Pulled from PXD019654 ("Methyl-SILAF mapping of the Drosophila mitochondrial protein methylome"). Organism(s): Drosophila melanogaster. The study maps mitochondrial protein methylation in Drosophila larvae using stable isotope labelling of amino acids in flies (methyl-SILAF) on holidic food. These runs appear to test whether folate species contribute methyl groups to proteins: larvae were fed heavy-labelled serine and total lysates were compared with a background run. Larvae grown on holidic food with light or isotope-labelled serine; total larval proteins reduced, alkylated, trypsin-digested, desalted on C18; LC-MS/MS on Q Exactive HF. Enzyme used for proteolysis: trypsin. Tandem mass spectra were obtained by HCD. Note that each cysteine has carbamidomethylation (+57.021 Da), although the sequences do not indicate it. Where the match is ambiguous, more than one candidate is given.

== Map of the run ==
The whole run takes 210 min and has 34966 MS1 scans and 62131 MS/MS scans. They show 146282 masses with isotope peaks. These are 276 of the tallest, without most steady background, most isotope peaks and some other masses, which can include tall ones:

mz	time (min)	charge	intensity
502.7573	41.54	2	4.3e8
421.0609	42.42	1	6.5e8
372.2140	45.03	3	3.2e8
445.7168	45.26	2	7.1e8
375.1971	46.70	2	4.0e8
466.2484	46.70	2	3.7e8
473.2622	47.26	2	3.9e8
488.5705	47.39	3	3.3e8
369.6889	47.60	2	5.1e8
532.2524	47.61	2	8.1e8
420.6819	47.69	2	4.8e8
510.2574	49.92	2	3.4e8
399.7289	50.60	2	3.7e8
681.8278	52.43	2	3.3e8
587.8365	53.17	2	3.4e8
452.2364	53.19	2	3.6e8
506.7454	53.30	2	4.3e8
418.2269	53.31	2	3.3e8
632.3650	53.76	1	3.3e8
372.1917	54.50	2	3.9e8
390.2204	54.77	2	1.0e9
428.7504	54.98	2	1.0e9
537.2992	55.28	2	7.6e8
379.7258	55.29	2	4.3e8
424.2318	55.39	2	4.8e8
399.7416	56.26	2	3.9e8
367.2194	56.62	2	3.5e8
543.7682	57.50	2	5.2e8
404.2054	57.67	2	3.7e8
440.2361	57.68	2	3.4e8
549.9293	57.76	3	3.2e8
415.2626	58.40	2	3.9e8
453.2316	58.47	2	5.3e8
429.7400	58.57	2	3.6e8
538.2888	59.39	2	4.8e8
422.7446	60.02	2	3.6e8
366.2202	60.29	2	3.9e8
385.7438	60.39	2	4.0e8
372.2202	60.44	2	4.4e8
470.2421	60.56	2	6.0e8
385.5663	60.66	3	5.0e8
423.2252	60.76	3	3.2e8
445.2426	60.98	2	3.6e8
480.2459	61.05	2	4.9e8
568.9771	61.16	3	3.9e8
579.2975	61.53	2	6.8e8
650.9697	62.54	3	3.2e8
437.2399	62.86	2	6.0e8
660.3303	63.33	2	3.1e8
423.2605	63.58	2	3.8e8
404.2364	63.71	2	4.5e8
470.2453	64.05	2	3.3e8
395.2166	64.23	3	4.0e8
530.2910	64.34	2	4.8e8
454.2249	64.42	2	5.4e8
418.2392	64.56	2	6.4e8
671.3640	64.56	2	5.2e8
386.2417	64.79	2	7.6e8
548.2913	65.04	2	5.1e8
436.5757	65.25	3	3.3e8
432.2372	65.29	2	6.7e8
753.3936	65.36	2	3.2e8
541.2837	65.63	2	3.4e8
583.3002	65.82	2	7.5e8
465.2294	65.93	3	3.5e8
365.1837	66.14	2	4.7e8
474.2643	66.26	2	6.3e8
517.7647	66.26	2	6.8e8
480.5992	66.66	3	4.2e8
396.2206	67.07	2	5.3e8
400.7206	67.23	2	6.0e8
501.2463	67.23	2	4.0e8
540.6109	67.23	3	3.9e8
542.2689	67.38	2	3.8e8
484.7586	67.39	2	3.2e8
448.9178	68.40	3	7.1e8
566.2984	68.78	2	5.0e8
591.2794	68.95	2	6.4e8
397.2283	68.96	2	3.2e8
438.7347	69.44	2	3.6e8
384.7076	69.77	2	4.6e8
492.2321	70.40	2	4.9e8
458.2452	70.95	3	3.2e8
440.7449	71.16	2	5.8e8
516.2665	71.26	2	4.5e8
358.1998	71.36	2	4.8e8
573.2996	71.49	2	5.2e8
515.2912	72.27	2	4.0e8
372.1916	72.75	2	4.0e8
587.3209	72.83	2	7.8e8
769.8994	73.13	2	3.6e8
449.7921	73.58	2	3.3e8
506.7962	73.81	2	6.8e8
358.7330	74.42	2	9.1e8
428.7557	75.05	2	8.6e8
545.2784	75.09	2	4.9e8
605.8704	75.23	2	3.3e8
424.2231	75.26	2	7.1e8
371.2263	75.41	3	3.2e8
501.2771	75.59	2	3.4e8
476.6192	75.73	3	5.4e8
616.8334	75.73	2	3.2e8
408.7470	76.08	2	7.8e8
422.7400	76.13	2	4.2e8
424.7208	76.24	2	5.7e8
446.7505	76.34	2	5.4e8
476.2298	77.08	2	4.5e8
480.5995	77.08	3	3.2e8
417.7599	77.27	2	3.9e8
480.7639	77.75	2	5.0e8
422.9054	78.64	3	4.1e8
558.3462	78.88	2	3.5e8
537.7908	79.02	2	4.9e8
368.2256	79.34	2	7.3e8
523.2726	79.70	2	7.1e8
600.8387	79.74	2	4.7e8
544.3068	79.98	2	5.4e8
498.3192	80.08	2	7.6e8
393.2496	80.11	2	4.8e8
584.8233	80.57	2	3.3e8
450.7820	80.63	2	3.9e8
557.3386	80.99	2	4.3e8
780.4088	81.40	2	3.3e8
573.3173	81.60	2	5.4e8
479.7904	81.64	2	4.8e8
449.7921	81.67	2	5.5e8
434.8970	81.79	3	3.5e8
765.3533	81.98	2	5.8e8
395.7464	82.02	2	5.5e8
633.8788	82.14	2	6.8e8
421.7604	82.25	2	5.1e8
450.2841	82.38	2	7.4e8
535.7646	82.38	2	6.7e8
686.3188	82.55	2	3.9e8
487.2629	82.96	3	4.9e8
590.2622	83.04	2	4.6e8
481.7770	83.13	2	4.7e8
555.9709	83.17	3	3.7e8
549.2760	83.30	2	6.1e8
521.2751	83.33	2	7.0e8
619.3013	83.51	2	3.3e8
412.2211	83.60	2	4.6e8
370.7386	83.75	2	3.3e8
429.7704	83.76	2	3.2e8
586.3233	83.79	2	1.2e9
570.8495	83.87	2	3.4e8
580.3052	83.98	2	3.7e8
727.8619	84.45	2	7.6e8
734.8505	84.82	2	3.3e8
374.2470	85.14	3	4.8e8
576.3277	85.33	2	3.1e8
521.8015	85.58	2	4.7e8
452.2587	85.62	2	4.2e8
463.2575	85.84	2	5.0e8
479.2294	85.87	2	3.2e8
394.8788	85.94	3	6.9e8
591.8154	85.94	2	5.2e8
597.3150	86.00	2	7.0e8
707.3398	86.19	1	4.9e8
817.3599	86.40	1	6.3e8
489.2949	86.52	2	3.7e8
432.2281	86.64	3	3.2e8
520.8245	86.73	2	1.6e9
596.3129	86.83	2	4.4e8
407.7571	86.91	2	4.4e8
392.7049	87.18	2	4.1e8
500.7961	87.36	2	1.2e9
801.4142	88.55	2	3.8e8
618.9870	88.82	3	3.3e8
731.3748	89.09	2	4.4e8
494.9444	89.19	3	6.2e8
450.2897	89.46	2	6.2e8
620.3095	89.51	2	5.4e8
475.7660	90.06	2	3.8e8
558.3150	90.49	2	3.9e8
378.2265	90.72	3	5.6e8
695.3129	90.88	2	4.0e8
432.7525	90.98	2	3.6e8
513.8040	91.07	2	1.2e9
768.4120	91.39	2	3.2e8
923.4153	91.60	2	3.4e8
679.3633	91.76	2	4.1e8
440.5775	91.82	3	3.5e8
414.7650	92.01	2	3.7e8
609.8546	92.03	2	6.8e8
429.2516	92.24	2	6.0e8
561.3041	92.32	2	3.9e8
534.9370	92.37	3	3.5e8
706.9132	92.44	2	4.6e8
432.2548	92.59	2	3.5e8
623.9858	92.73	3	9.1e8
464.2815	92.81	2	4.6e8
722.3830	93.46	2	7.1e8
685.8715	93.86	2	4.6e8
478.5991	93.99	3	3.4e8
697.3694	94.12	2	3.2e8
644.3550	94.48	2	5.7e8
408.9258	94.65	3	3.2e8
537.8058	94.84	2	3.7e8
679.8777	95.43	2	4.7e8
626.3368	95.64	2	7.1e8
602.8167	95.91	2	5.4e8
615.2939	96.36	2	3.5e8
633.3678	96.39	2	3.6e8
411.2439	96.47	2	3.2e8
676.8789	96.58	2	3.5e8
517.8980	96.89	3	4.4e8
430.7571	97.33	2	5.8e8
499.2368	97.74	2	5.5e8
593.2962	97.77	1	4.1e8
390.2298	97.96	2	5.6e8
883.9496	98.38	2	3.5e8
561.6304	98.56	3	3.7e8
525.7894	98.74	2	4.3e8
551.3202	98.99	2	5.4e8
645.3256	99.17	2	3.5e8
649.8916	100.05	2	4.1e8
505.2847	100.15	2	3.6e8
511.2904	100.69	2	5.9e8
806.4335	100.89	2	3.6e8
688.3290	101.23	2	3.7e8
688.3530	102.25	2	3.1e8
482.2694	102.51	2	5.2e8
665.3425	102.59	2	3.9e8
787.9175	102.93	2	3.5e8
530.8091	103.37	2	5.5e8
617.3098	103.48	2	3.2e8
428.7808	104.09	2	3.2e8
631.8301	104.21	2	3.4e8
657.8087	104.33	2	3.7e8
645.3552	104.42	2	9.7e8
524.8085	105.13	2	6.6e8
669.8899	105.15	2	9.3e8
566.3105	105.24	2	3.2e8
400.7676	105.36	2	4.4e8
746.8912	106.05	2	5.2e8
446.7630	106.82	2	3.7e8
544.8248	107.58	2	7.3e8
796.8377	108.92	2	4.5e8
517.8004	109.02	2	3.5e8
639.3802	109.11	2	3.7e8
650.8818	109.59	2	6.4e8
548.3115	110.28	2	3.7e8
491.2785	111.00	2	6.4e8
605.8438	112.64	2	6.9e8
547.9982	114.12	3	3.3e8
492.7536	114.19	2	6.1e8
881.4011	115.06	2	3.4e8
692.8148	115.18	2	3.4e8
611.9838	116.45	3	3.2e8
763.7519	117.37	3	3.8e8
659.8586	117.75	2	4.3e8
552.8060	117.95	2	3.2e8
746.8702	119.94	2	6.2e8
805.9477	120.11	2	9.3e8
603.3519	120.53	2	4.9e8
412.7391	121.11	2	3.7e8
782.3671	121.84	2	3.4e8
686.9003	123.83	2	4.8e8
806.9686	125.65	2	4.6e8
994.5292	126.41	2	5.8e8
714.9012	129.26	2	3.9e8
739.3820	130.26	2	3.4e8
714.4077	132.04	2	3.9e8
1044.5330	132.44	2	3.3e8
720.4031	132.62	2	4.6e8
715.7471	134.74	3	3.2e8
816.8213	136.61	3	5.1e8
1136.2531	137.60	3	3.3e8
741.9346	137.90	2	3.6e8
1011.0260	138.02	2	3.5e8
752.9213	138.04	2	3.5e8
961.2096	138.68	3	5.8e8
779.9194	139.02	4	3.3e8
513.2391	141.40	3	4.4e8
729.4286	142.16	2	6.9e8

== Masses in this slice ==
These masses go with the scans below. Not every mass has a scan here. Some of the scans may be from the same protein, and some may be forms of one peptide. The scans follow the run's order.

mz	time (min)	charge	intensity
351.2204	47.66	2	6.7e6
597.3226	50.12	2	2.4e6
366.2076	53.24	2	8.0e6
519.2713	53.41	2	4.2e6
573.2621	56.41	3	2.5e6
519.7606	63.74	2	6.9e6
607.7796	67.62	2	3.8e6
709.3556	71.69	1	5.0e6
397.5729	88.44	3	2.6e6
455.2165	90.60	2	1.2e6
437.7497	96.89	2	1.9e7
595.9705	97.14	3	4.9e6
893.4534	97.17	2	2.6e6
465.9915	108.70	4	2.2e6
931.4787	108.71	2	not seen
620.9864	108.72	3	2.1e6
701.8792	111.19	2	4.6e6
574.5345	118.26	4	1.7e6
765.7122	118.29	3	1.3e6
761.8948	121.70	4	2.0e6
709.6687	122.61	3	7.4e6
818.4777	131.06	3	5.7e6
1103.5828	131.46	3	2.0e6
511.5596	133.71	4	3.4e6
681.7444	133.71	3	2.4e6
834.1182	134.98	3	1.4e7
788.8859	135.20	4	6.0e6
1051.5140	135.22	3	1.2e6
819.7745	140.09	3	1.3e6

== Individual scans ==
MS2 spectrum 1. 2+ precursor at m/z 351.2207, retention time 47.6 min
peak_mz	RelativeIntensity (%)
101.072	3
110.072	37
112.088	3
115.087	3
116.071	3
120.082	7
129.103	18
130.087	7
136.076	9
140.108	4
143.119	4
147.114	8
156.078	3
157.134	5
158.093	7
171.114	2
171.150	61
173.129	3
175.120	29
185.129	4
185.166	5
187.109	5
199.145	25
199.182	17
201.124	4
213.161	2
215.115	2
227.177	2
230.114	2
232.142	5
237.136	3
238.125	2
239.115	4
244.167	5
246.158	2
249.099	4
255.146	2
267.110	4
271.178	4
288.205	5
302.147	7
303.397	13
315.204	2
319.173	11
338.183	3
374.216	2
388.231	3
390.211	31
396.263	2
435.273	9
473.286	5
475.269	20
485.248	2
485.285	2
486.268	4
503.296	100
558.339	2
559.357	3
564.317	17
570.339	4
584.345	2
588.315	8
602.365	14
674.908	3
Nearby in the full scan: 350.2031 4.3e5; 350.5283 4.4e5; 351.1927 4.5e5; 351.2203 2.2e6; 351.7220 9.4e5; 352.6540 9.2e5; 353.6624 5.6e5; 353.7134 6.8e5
Explained peaks:
175.120 → y1 +R
232.142 → y2 +G
319.173 → y3 +S
390.211 → y4 +A
503.296 → y5 +L
602.365 → y6 +V
199.145 → b2 +VV
158.093 → y1-NH3
215.115 → y2-NH3
302.147 → y3-NH3
485.285 → y5-H2O
486.268 → y5-NH3
171.150 → a2
157.134 → int(LA-CO)
185.129 → int(LA)
185.166 → int(VL-CO)
213.161 → int(VL)
112.088 → imm R-NH3
Best match: VVLASGR 95%

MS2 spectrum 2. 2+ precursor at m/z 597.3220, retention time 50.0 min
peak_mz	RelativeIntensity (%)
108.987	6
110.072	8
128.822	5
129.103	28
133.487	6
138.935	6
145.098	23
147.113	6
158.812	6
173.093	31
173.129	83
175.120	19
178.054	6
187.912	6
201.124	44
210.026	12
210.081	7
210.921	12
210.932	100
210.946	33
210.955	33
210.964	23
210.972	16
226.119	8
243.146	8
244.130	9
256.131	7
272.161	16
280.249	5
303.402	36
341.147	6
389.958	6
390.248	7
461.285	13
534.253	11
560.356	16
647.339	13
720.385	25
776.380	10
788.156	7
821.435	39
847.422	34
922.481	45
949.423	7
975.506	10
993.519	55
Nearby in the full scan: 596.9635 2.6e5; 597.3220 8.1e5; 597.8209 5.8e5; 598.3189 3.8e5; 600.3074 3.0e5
Explained peaks:
175.120 → y1 +R
390.248 → y3 +SK
461.285 → y4 +A
560.356 → y5 +V
720.385 → y6 +C
821.435 → y7 +T
922.481 → y8 +T
993.519 → y9 +A
201.124 → b2 +SL
272.161 → b3 +A
975.506 → y9-H2O
173.129 → a2
145.098 → int(AT-CO)
173.093 → int(AT)
Best match: SLATTCVASKR 99%

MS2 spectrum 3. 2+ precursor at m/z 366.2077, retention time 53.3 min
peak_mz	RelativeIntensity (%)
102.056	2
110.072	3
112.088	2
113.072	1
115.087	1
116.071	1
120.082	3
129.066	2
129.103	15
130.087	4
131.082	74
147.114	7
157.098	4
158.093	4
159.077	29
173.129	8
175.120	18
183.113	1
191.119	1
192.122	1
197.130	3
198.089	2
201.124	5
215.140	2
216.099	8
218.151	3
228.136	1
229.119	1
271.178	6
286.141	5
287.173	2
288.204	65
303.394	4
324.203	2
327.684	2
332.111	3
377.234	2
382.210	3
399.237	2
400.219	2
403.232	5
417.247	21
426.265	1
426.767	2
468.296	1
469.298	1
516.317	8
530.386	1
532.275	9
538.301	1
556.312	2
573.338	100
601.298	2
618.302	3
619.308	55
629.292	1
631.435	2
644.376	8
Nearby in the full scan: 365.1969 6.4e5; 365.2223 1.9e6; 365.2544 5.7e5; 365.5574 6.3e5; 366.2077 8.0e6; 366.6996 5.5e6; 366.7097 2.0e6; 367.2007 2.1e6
Explained peaks:
175.120 → y1 +R
288.204 → y2 +L
417.247 → y3 +E
516.317 → y4 +V
573.338 → y5 +G
287.173 → y5 2+
644.376 → y6 +A
159.077 → b2 +SA
216.099 → b3 +G
158.093 → y1-NH3
271.178 → y2-NH3
399.237 → y3-H2O
400.219 → y3-NH3
556.312 → y5-NH3
198.089 → b3-H2O
131.082 → a2
129.066 → int(AG)
129.103 → int(GV-CO)
157.098 → int(GV)
201.124 → int(VE-CO)
228.136 → int(AGV)
229.119 → int(VE)
286.141 → int(GVE)
102.056 → imm E
112.088 → imm R-NH3
Best match: SAGVELR 99%

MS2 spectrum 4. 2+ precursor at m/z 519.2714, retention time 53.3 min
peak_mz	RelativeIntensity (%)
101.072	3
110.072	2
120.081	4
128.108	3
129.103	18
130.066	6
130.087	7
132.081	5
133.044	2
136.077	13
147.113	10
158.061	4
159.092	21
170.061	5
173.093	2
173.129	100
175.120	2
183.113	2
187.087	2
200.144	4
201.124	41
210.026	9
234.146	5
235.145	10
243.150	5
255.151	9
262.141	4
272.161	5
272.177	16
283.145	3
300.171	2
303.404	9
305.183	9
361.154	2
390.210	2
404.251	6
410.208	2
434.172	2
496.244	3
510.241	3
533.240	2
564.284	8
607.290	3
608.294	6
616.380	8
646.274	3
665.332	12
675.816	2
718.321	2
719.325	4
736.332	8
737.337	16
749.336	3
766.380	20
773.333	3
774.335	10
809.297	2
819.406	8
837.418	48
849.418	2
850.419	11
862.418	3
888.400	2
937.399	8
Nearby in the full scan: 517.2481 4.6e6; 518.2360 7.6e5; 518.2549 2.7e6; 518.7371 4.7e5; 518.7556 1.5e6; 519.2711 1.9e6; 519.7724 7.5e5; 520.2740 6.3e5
Against scan 2, this peptide measures about 156.10 Da lighter. Recurring here: scan 2's b2 and b3. Moved by the same mass: scan 2's y3 to 234.146 (y2 here), y4 to 305.183 (y3 here), y5 to 404.251 (y4 here), y6 to 564.284 (y5 here), y7 to 665.332 (y6 here).
Explained peaks:
147.113 → y1 +K
234.146 → y2 +S
305.183 → y3 +A
404.251 → y4 +V
564.284 → y5 +C
665.332 → y6 +T
766.380 → y7 +T
837.418 → y8 +A
201.124 → b2 +SL
272.161 → b3 +A
129.103 → y1-H2O
130.087 → y1-NH3
819.406 → y8-H2O
410.208 → y8-H2O 2+
183.113 → b2-H2O
173.129 → a2
173.093 → int(AT)
361.154 → int(TCV)
434.172 → int(ATTC)
133.044 → imm C(cam)
Best match: SLATTCVASK 99%

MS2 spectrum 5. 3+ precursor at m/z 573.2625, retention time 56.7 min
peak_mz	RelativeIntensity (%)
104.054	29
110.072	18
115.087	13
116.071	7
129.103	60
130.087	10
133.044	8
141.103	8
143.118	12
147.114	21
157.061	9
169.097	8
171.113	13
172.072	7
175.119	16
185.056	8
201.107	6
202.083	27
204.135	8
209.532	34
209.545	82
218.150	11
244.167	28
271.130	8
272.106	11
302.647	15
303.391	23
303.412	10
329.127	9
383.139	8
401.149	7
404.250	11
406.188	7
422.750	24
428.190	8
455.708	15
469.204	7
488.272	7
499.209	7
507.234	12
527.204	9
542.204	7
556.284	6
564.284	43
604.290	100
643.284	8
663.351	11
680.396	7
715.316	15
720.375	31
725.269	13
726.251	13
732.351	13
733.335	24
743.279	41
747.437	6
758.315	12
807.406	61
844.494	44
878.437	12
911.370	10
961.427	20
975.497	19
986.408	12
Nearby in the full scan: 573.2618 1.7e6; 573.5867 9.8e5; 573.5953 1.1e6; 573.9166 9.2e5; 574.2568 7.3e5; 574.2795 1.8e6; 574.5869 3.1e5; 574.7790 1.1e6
Explained peaks:
147.114 → y1 +K
218.150 → y2 +A
404.250 → y4 +SV
564.284 → y5 +C
663.351 → y6 +V
720.375 → y7 +G
807.406 → y8 +S
878.437 → y9 +A
975.497 → y10 +P
202.083 → b2 +SN
527.204 → b5 +MGH
743.279 → b7 +SE
911.370 → b9 +PA
129.103 → y1-H2O
130.087 → y1-NH3
185.056 → b2-NH3
725.269 → b7-H2O
726.251 → b7-NH3
499.209 → a5
104.054 → imm M
110.072 → imm H
133.044 → imm C(cam)
Best match: SNMGHSEPASGVCSVAK 99%

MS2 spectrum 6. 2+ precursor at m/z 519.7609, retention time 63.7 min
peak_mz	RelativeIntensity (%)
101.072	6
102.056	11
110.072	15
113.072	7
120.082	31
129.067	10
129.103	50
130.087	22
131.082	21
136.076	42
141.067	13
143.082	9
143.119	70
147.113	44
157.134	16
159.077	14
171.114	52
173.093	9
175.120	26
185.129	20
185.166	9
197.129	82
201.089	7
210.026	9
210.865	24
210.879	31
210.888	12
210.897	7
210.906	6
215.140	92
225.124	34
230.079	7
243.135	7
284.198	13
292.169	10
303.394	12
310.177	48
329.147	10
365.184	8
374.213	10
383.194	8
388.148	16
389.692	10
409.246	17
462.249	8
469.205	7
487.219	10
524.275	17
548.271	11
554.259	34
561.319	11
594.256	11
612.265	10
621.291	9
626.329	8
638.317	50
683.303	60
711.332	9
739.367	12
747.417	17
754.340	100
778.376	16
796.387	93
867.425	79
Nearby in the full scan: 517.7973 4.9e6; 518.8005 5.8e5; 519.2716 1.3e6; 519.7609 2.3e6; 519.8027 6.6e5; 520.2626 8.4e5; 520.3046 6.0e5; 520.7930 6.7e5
Explained peaks:
147.113 → y1 +K
310.177 → y2 +Y
409.246 → y3 +V
524.275 → y4 +D
638.317 → y5 +N
739.367 → y6 +T
796.387 → y7 +G
243.135 → b2 +EL
129.103 → y1-H2O
130.087 → y1-NH3
292.169 → y2-H2O
621.291 → y5-NH3
778.376 → y7-H2O
389.692 → y7-H2O 2+
225.124 → b2-H2O
383.194 → b4-H2O
612.265 → b6-H2O
711.332 → b7-H2O
102.056 → a1
215.140 → a2
329.147 → int(NDV)
388.148 → int(GTND)
136.076 → imm Y
Best match: ELGTNDVYK 99%

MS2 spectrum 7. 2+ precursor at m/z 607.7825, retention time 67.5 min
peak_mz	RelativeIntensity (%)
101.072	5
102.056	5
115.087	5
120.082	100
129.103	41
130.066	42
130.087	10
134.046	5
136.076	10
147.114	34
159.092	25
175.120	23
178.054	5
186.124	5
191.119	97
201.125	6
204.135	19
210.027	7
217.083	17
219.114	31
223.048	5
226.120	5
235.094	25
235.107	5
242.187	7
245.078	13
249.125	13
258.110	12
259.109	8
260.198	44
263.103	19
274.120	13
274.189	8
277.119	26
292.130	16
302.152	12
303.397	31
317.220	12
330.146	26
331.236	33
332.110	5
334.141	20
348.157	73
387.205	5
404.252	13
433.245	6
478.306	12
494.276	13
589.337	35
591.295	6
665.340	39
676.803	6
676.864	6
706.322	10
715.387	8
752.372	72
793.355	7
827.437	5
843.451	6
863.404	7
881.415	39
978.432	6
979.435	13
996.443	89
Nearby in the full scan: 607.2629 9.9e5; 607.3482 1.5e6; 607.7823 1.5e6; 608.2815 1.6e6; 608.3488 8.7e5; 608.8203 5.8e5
Explained peaks:
175.120 → y1 +R
274.189 → y2 +V
494.276 → y4 +GY
665.340 → y6 +GN
752.372 → y7 +S
881.415 → y8 +E
996.443 → y9 +D
219.114 → b2 +AF
334.141 → b3 +D
591.295 → y5-NH3
863.404 → y8-H2O
978.432 → y9-H2O
191.119 → a2
217.083 → int(ES)
235.107 → int(FD-CO)
245.078 → int(DE)
263.103 → int(FD)
332.110 → int(DES)
102.056 → imm E
120.082 → imm F
136.076 → imm Y
Best match: AFDESGNGYVR 90%

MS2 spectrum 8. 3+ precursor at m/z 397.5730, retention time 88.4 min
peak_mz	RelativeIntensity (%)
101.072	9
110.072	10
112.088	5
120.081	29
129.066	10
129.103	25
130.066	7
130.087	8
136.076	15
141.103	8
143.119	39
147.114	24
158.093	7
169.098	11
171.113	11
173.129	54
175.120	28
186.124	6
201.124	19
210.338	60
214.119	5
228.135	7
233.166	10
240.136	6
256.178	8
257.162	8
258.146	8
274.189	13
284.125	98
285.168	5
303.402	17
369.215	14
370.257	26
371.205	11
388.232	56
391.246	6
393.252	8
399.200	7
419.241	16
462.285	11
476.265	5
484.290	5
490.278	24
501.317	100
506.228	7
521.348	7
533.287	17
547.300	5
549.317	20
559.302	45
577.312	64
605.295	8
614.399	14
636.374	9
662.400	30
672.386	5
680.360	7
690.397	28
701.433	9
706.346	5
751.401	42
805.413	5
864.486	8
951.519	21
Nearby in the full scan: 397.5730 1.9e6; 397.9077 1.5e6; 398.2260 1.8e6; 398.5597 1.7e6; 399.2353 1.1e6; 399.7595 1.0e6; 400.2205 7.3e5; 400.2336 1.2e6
Explained peaks:
175.120 → y1 +R
274.189 → y2 +V
388.232 → y3 +N
501.317 → y4 +L
614.399 → y5 +I
701.433 → y6 +S
256.178 → b2 +RV
419.241 → b3 +Y
490.278 → b4 +A
577.312 → b5 +S
690.397 → b6 +I
158.093 → y1-NH3
257.162 → y2-NH3
371.205 → y3-NH3
484.290 → y4-NH3
559.302 → b5-H2O
672.386 → b6-H2O
391.246 → a3
462.285 → a4
549.317 → a5
662.400 → a6
112.088 → imm R-NH3
136.076 → imm Y
Best match: RVYASILNVR 99%

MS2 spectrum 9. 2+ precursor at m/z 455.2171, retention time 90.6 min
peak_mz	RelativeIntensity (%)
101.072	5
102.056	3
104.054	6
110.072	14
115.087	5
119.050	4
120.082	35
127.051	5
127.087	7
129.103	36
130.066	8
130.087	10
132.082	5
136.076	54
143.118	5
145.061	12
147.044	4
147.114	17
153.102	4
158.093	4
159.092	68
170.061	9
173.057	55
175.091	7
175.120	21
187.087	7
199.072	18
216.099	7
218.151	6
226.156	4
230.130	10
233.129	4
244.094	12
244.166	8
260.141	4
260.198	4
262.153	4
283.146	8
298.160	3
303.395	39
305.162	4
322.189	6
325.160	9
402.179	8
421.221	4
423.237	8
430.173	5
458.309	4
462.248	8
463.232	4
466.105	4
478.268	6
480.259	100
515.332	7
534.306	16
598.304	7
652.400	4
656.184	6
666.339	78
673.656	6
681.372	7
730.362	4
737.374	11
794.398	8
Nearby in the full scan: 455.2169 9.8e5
Explained peaks:
175.120 → y1 +R
322.189 → y2 +F
423.237 → y3 +T
480.259 → y4 +G
666.339 → y5 +W
737.374 → y6 +A
794.398 → y7 +G
173.057 → b2 +N(deam)G
244.094 → b3 +A
430.173 → b4 +W
158.093 → y1-NH3
305.162 → y2-NH3
462.248 → y4-H2O
463.232 → y4-NH3
325.160 → y5-NH3 2+
145.061 → a2
216.099 → a3
402.179 → a4
120.082 → imm F
159.092 → imm W
Best match: N(deam)GAWGTFR 99%

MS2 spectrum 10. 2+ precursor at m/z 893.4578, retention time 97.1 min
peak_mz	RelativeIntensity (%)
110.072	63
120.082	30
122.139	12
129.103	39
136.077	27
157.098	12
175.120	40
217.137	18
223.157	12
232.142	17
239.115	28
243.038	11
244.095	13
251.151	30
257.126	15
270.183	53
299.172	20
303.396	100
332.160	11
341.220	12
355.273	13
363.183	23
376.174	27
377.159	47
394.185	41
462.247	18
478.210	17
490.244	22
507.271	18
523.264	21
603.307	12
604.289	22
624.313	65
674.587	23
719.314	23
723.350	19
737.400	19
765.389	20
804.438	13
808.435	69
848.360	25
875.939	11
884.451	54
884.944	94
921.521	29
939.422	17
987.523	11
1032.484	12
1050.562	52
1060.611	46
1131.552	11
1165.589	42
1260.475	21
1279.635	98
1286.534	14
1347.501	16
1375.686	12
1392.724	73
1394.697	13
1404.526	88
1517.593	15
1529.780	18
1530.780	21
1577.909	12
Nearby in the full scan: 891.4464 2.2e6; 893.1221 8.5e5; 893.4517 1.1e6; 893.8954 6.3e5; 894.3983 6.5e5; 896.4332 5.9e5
Explained peaks:
175.120 → y1 +R
232.142 → y2 +G
523.264 → y5 +GFS
624.313 → y6 +T
737.400 → y7 +I
808.435 → y8 +A
921.521 → y9 +I
1050.562 → y10 +E
1165.589 → y11 +D
1279.635 → y12 +N
1392.724 → y13 +L
1529.780 → y14 +H
765.389 → y14 2+
257.126 → b2 +QQ
394.185 → b3 +H
507.271 → b4 +L
1375.686 → y13-NH3
239.115 → b2-H2O
376.174 → b3-H2O
377.159 → b3-NH3
490.244 → b4-NH3
603.307 → b5-H2O
604.289 → b5-NH3
719.314 → b6-NH3
848.360 → b7-NH3
1032.484 → b9-NH3
884.451 → prec-H2O 2+
884.944 → prec-NH3 2+
223.157 → int(HL-CO)
251.151 → int(HL)
110.072 → imm H
120.082 → imm F
1530.780 → y14 isotope
Best match: QQHLNDEIAITGFSGR 90%

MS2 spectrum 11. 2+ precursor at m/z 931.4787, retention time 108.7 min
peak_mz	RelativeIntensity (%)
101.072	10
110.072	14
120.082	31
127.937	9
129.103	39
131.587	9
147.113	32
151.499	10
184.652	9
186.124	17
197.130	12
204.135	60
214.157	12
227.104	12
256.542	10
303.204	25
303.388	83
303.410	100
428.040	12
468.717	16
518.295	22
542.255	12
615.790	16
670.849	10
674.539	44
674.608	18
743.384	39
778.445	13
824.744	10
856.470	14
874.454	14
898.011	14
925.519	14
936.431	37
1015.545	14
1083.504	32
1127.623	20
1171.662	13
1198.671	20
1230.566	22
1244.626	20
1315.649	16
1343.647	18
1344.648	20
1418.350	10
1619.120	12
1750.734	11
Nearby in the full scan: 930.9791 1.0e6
Explained peaks:
147.113 → y1 +K
204.135 → y2 +G
303.204 → y3 +V
518.295 → y5 +TN
778.445 → y7 +FL
925.519 → y8 +F
936.431 → b8
468.717 → b8 2+
1083.504 → b9 +F
542.255 → b9 2+
1230.566 → b10 +F
615.790 → b10 2+
1343.647 → b11 +L
129.103 → y1-H2O
186.124 → y2-H2O
110.072 → imm H
120.082 → imm F
1344.648 → b11 isotope
Best match: RGHENNVEFFLTNVGK at M+1 90%

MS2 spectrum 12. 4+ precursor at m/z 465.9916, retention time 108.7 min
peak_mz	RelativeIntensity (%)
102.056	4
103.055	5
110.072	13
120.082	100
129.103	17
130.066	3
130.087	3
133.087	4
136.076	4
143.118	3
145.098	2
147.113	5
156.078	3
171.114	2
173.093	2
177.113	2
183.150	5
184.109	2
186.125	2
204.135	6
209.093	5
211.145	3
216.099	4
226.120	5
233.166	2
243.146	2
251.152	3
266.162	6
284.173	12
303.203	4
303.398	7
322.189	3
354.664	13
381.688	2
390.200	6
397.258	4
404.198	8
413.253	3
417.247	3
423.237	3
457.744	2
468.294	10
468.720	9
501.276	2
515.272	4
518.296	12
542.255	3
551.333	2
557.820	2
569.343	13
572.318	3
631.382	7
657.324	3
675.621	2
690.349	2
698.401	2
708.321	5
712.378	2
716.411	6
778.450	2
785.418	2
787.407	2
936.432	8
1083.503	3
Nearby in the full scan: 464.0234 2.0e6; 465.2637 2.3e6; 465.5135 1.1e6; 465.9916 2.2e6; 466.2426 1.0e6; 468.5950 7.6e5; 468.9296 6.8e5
Explained peaks:
147.113 → y1 +K
204.135 → y2 +G
303.203 → y3 +V
417.247 → y4 +N
518.296 → y5 +T
631.382 → y6 +L
778.450 → y7 +F
708.321 → b6
354.664 → b6 2+
404.198 → b7 2+ +V
936.432 → b8 +E
468.720 → b8 2+
1083.503 → b9 +F
542.255 → b9 2+
129.103 → y1-H2O
130.087 → y1-NH3
186.125 → y2-H2O
216.099 → int(TN)
102.056 → imm E
110.072 → imm H
120.082 → imm F
Best match: RGHENNVEFFLTNVGK 99%

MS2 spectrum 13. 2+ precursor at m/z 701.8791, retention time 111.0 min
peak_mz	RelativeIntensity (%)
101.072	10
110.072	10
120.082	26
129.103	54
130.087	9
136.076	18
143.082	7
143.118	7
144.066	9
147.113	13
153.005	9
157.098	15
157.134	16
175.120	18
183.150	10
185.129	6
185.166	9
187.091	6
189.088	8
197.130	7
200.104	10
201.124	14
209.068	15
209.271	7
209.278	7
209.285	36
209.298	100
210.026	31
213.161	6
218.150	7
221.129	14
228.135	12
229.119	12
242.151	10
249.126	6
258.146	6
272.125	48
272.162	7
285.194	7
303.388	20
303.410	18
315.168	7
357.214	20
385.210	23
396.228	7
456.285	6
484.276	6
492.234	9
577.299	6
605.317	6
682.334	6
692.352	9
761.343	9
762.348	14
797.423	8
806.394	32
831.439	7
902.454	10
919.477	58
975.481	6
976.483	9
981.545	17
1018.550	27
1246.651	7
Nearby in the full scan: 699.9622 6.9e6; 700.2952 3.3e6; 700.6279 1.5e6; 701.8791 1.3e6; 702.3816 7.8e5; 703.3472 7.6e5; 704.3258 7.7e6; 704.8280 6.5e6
Explained peaks:
147.113 → y1 +K
492.234 → y4 +SEE
605.317 → y5 +L
692.352 → y6 +S
806.394 → y7 +N
919.477 → y8 +L
1018.550 → y9 +V
1246.651 → y11 +DL
157.098 → b2 +GV
272.125 → b3 +D
385.210 → b4 +L
484.276 → b5 +V
130.087 → y1-NH3
258.146 → y2-H2O
902.454 → y8-NH3
129.103 → a2
357.214 → a4
456.285 → a5
315.168 → int(LNS)
Best match: GVDLVLNSLSEEK 99%

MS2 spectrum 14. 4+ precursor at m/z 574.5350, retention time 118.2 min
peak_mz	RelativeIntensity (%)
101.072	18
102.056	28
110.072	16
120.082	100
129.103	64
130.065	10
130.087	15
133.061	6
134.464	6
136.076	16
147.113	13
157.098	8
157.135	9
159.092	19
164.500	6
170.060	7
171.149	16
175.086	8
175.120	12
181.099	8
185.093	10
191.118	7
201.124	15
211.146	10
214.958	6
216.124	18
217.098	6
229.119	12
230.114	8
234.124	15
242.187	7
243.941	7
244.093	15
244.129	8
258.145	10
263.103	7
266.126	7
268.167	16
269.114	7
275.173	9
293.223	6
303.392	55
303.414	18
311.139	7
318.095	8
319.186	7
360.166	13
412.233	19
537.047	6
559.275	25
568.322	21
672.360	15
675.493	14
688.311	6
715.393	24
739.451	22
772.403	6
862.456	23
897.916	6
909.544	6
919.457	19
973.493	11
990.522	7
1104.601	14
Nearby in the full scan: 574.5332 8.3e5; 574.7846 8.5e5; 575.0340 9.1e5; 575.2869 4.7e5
Explained peaks:
147.113 → y1 +K
275.173 → y2 +Q
412.233 → y3 +H
568.322 → y5 +GV
715.393 → y6 +F
862.456 → y7 +F
990.522 → y8 +Q
242.187 → b2 +LK
559.275 → b5 +DSD
672.360 → b6 +L
129.103 → y1-H2O
130.087 → y1-NH3
258.145 → y2-NH3
973.493 → y8-NH3
318.095 → int(DSD)
101.072 → imm Q
102.056 → imm E
110.072 → imm H
120.082 → imm F
Best match: LKDSDLENFDQQFFGVHQK 99%

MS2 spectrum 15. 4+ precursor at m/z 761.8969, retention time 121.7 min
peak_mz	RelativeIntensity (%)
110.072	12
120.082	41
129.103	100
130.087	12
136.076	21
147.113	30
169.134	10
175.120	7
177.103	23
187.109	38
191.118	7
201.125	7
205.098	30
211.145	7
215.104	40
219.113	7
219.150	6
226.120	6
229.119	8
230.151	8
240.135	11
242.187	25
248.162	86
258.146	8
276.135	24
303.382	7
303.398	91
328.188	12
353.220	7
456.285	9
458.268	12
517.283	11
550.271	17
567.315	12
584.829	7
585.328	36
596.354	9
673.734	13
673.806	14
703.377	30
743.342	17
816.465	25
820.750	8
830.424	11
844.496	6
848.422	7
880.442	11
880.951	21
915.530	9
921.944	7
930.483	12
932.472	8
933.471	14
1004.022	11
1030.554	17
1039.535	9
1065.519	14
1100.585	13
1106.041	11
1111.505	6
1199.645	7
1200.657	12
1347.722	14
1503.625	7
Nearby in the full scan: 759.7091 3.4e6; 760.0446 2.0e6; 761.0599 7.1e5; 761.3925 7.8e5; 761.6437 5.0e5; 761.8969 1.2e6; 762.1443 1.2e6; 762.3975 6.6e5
Explained peaks:
147.113 → y1 +K
248.162 → y2 +T
703.377 → y6
816.465 → y7 +L
915.530 → y8 +V
458.268 → y8 2+
1030.554 → y9 +D
1200.657 → y11 +GI
1347.722 → y12 +F
215.104 → b2 +DV
328.188 → b3 +L
456.285 → b4 +K
585.328 → b5 +E
848.422 → b14 2+
921.944 → b15 2+ +F
932.472 → b24 3+
129.103 → y1-H2O
130.087 → y1-NH3
230.151 → y2-H2O
567.315 → b5-H2O
187.109 → a2
177.103 → int(FG-CO)
201.125 → int(LS)
205.098 → int(FG)
229.119 → int(VE)
240.135 → int(KE-H2O)
242.187 → int(LK)
258.146 → int(KE)
110.072 → imm H
120.082 → imm F
Best match: DVLKEPVEQNCHFVFGIDVLSRPDTK at M+2 90%

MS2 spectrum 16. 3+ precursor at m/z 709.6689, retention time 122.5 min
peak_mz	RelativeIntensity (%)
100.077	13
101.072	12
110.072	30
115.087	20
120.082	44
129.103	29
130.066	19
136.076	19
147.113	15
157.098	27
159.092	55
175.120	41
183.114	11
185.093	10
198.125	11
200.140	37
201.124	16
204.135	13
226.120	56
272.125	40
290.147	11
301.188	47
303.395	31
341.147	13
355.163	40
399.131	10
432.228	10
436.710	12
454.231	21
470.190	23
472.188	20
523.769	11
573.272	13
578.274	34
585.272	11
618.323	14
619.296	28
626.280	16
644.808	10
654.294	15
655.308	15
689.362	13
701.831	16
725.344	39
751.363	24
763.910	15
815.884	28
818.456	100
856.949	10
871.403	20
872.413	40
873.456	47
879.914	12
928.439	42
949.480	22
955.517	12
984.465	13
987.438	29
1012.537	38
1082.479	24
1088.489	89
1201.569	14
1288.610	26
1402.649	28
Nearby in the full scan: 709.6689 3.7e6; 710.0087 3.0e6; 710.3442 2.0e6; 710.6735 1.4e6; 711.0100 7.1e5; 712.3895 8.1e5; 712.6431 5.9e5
Explained peaks:
175.120 → y1 +R
290.147 → y2 +D
578.274 → y4 +CK
872.413 → y6 +FF
436.710 → y6 2+
987.438 → y7 +D
1088.489 → y8 +T
1201.569 → y9 +I
1288.610 → y10 +S
644.808 → y10 2+
701.831 → y11 2+ +N
751.363 → y12 2+ +V
815.884 → y13 2+ +E
879.914 → y14 2+ +Q
928.439 → y15 2+ +P
619.296 → y15 3+
157.098 → b2 +VG
272.125 → b3 +D
626.280 → b6 +PQE
725.344 → b7 +V
1402.649 → b13
871.403 → y14-NH3 2+
129.103 → a2
183.114 → int(SI-H2O)
198.125 → int(PQ-CO)
201.124 → int(SI)
226.120 → int(PQ)
341.147 → int(DPQ)
355.163 → int(PQE)
454.231 → int(PQEV)
470.190 → int(DPQE)
655.308 → int(PQEVNS)
101.072 → imm Q
120.082 → imm F
Best match: VGDPQEVNSITDFFCKDR 99%

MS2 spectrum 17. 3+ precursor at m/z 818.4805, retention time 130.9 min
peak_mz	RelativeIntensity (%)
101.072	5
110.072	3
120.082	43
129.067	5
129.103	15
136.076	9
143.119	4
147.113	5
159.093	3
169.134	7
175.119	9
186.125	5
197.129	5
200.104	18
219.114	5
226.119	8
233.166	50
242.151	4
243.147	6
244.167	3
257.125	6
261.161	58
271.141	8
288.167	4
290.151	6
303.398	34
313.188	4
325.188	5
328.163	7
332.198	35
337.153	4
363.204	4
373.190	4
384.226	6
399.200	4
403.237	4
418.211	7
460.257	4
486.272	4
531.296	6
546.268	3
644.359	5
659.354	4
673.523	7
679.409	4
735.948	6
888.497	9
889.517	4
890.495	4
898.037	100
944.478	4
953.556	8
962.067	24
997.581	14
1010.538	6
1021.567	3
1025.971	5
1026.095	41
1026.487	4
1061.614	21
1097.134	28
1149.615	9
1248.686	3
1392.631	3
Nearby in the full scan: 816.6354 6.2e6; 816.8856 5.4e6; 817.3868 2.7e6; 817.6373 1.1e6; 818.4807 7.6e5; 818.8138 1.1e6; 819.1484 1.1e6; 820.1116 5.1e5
Explained peaks:
175.119 → y1 +R
888.497 → y8
679.409 → y12 2+
735.948 → y13 2+ +L
898.037 → y16 2+ +PQV
962.067 → y17 2+ +Q
997.581 → y18 2+ +A
1026.095 → y19 2+ +G
1061.614 → y20 2+ +A
1097.134 → y21 2+ +A
261.161 → b2 +LF
332.198 → b3 +A
403.237 → b4 +A
460.257 → b5 +G
531.296 → b6 +A
659.354 → b7 +Q
889.517 → y16-NH3 2+
953.556 → y17-NH3 2+
243.147 → b2-H2O
233.166 → a2
129.067 → int(AG)
169.134 → int(PV-CO)
197.129 → int(PV)
200.104 → int(AQ)
219.114 → int(FA)
226.119 → int(QP)
257.125 → int(GAQ)
271.141 → int(AAGA)
290.151 → int(FAA)
325.188 → int(PQV)
328.163 → int(AGAQ)
101.072 → imm Q
120.082 → imm F
136.076 → imm Y
Best match: LFAAGAQPQVLTLVRPISYPVGR 90%

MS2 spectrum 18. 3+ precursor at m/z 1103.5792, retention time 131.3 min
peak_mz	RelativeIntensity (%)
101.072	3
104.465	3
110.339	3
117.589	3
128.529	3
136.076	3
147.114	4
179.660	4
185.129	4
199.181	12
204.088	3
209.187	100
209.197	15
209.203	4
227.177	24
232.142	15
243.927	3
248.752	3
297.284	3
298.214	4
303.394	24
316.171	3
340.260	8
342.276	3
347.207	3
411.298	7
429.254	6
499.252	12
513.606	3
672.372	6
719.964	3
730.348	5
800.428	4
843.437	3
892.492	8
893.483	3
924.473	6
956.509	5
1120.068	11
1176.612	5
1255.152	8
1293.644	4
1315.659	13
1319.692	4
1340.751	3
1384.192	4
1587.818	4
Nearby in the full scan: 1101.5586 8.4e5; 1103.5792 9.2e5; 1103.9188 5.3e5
Explained peaks:
232.142 → y2 +GR
892.492 → y8
1315.659 → y12
1120.068 → y20 2+
1176.612 → y21 2+ +I
227.177 → b2 +IL
340.260 → b3 +I
411.298 → b4 +A
800.428 → b7 +MEE
956.509 → b9 +GV
1319.692 → b13-H2O
924.473 → b17-NH3 2+
199.181 → a2
298.214 → int(LIA)
316.171 → int(IAM)
429.254 → int(LIAM)
136.076 → imm Y
Best match: ILIAMEEGVIPGNLHYNKPNPDLYGLVDGR at M+1 25% / ILIAMEEGVIPGN(deam)LHYNKPNPDLYGLVDGR 10% / ILIAMEEGVIPGNLHYN(deam)KPNPDLYGLVDGR 10%

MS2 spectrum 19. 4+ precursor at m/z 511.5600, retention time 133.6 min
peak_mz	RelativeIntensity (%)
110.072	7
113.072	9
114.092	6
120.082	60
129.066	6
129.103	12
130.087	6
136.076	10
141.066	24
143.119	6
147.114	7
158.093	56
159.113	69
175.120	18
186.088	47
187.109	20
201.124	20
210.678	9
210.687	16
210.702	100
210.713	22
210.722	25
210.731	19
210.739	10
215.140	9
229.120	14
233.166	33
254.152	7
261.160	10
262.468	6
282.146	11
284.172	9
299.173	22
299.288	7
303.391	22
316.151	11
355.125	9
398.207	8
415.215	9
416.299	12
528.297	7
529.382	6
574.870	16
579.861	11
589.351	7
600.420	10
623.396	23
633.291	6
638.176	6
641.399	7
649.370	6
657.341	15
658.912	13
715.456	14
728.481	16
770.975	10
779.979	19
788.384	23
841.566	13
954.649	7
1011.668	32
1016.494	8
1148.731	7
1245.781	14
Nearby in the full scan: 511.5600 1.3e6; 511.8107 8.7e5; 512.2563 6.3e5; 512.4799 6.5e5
Explained peaks:
175.120 → y1 +R
416.299 → y3 +LK
529.382 → y4 +I
600.420 → y5 +A
728.481 → y6 +Q
841.566 → y7 +L
954.649 → y8 +L
1011.668 → y9 +G
1148.731 → y10 +H
574.870 → y10 2+
1245.781 → y11 +P
623.396 → y11 2+
658.912 → y12 2+ +A
715.456 → y13 2+ +I
779.979 → y14 2+ +E
186.088 → b2 +NA
299.173 → b3 +I
770.975 → y14-H2O 2+
282.146 → b3-NH3
649.370 → b13-H2O 2+
158.093 → a2
316.151 → int(SVE)
110.072 → imm H
Best match: NAISVEIAPHGLLQAILKR 99%

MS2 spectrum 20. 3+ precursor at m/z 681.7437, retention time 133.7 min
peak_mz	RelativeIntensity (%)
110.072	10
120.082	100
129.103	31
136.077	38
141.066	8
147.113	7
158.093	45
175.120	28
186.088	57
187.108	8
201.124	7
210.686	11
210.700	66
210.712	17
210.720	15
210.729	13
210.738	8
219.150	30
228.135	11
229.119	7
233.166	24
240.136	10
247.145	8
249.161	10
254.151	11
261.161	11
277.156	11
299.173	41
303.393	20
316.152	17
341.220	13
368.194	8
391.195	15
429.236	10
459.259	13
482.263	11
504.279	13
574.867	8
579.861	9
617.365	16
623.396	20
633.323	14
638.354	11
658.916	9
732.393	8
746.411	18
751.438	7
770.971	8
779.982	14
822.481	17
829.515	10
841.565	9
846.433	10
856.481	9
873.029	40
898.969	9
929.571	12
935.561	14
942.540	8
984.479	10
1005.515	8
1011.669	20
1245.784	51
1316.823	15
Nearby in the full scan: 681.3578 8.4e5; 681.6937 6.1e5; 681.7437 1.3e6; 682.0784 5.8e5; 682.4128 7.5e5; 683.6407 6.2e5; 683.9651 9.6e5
The same neutral mass as scan 19, in a different charge state and at about the same time. Shared peaks include scan 19's y1, y7, y9, y10 2+, y11, y11 2+, y12 2+ and y14 2+.
Explained peaks:
175.120 → y1 +R
841.565 → y7
1011.669 → y9 +GL
574.867 → y10 2+ +H
1245.784 → y11 +P
623.396 → y11 2+
1316.823 → y12 +A
658.916 → y12 2+
779.982 → y14 2+ +EI
829.515 → y15 2+ +V
873.029 → y16 2+ +S
929.571 → y17 2+ +I
186.088 → b2 +NA
299.173 → b3 +I
770.971 → y14-H2O 2+
368.194 → b4-H2O
158.093 → a2
316.152 → int(SVE)
429.236 → int(ISVE)
110.072 → imm H
Best match: NAISVEIAPHGLLQAILKR 99%

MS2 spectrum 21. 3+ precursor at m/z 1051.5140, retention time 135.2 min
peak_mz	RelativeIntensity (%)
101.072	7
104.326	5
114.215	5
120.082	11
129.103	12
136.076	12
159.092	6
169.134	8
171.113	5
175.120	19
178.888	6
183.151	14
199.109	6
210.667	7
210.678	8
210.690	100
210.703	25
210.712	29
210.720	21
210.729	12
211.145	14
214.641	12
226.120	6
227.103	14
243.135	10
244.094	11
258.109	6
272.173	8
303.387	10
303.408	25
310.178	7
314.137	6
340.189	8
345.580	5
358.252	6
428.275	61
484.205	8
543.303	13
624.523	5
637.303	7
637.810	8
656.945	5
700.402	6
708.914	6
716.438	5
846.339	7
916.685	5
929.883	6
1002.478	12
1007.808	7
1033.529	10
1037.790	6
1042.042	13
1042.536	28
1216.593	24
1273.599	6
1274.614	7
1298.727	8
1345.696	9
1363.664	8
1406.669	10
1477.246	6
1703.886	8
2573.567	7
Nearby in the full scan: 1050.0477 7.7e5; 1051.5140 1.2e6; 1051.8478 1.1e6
Explained peaks:
175.120 → y1 +R
428.275 → y3 +PR
214.641 → y3 2+
543.303 → y4 +D
1002.478 → y8
1273.599 → y11 +GVD
637.303 → y11 2+
1406.669 → y24 2+
211.145 → b2 +LP
340.189 → b3 +E
183.151 → a2
314.137 → int(PES)
101.072 → imm Q
120.082 → imm F
637.810 → y11 2+ isotope
Best match: LPESSTIEEFKQNLFDGVDMVNDDPRR at M+1 90%

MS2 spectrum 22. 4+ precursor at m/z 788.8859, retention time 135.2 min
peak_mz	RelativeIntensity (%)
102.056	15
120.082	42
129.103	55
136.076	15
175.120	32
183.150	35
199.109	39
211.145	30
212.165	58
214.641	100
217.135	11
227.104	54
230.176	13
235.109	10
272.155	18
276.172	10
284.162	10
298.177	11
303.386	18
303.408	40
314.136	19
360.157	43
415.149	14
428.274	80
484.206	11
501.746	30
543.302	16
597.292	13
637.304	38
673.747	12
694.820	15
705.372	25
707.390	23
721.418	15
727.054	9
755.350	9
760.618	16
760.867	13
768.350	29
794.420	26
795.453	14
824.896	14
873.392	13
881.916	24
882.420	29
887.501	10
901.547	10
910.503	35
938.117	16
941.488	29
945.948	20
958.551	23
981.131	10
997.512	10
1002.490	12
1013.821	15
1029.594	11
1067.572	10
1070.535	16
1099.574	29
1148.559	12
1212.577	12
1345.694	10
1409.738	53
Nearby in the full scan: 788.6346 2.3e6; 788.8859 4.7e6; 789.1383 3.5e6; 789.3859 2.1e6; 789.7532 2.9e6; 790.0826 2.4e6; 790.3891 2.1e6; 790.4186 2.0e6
Explained peaks:
175.120 → y1 +R
428.274 → y3 +PR
214.641 → y3 2+
543.302 → y4 +D
272.155 → y4 2+
1002.490 → y8
501.746 → y8 2+
637.304 → y11 2+ +GVD
694.820 → y12 2+ +D
768.350 → y13 2+ +F
824.896 → y14 2+ +L
881.916 → y15 2+ +N
945.948 → y16 2+ +Q
1212.577 → y20 2+
938.117 → y24 3+
981.131 → y25 3+ +E
211.145 → b2 +LP
755.350 → y6-NH3
597.292 → b6-H2O
183.150 → a2
199.109 → int(PE-CO)
227.104 → int(PE)
276.172 → int(FK)
314.136 → int(PES)
102.056 → imm E
120.082 → imm F
882.420 → y15 2+ isotope
Best match: LPESSTIEEFKQNLFDGVDMVNDDPRR at M+1 99%

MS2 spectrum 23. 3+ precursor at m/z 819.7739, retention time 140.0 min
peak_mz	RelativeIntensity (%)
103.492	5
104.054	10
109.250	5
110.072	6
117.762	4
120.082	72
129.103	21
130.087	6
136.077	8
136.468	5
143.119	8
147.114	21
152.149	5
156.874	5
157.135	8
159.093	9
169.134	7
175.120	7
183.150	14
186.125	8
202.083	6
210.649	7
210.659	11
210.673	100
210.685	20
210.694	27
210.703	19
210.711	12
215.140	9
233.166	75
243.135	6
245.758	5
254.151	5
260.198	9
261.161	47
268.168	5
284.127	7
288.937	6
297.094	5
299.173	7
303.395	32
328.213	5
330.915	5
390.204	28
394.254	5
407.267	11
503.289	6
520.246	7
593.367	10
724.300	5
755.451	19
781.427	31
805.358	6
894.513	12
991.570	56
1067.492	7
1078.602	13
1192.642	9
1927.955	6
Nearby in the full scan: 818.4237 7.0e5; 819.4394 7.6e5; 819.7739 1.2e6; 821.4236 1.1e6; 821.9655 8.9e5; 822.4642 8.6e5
Explained peaks:
147.114 → y1 +K
260.198 → y2 +L
407.267 → y3 +F
593.367 → y5 +SV
781.427 → y7 +GM
894.513 → y8 +L
991.570 → y9 +P
1078.602 → y10 +S
1192.642 → y11 +N
261.161 → b2 +FL
390.204 → b3 +E
503.289 → b4 +I
129.103 → y1-H2O
130.087 → y1-NH3
233.166 → a2
186.125 → int(GK)
202.083 → int(SN)
215.140 → int(LE-CO)
243.135 → int(LE)
268.168 → int(PLG)
104.054 → imm M
120.082 → imm F
Best match: FLEIGKFDLSNNSPLGMSVFLK at M+1 98%

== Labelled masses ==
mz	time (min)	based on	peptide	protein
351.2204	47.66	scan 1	VVLASGR	FASN1
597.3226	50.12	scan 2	SLATTCVASKR	FASN1
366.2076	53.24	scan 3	SAGVELR	FASN1
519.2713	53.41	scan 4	SLATTCVASK	FASN1
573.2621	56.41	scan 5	SNMGHSEPASGVCSVAK	FASN1
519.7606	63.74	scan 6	ELGTNDVYK	FASN1
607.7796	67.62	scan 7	AFDESGNGYVR	FASN1
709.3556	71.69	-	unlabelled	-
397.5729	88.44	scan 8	RVYASILNVR	FASN1
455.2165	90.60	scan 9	N(deam)GAWGTFR	FASN1
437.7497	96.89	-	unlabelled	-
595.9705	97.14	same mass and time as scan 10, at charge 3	QQHLNDEIAITGFSGR	FASN1
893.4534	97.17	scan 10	QQHLNDEIAITGFSGR	FASN1
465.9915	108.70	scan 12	RGHENNVEFFLTNVGK	FASN1
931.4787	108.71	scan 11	RGHENNVEFFLTNVGK at M+1	FASN1
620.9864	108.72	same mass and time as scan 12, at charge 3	RGHENNVEFFLTNVGK	FASN1
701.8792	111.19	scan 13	GVDLVLNSLSEEK	FASN1
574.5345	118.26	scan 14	LKDSDLENFDQQFFGVHQK	FASN1
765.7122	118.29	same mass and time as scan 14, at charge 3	LKDSDLENFDQQFFGVHQK	FASN1
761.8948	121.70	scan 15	DVLKEPVEQNCHFVFGIDVLSRPDTK at M+2	FASN1
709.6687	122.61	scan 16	VGDPQEVNSITDFFCKDR	FASN1
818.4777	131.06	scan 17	LFAAGAQPQVLTLVRPISYPVGR	FASN1
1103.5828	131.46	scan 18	ILIAMEEGVIPGNLHYNKPNPDLYGLVDGR at M+1 (only a guess)	FASN1, if the peptide is right
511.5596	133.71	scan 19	NAISVEIAPHGLLQAILKR	FASN1
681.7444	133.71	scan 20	NAISVEIAPHGLLQAILKR	FASN1
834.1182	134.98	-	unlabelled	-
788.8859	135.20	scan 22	LPESSTIEEFKQNLFDGVDMVNDDPRR at M+1	FASN1
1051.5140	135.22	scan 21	LPESSTIEEFKQNLFDGVDMVNDDPRR at M+1	FASN1
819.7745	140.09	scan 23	FLEIGKFDLSNNSPLGMSVFLK at M+1	FASN1

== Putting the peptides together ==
- Scans 1, 2, 3, 4, 5, 6, 7, 8, 9, 10, 11, 12, 13, 14, 15, 16, 17, 19, 20, 21, 22 and 23: 19 peptides of Fatty acid synthase (FASN1, B7Z001). These scans cover residues 135-177, 192-210, 354-364, 381-390, 439-456, 467-483, 562-568, 895-913, 927-965, 1117-1125, 1225-1231, 1353-1378, 1536-1543, 1650-1660, 1769-1781 and 1795-1816 of its 2540 residues. Scan 18 may belong here too.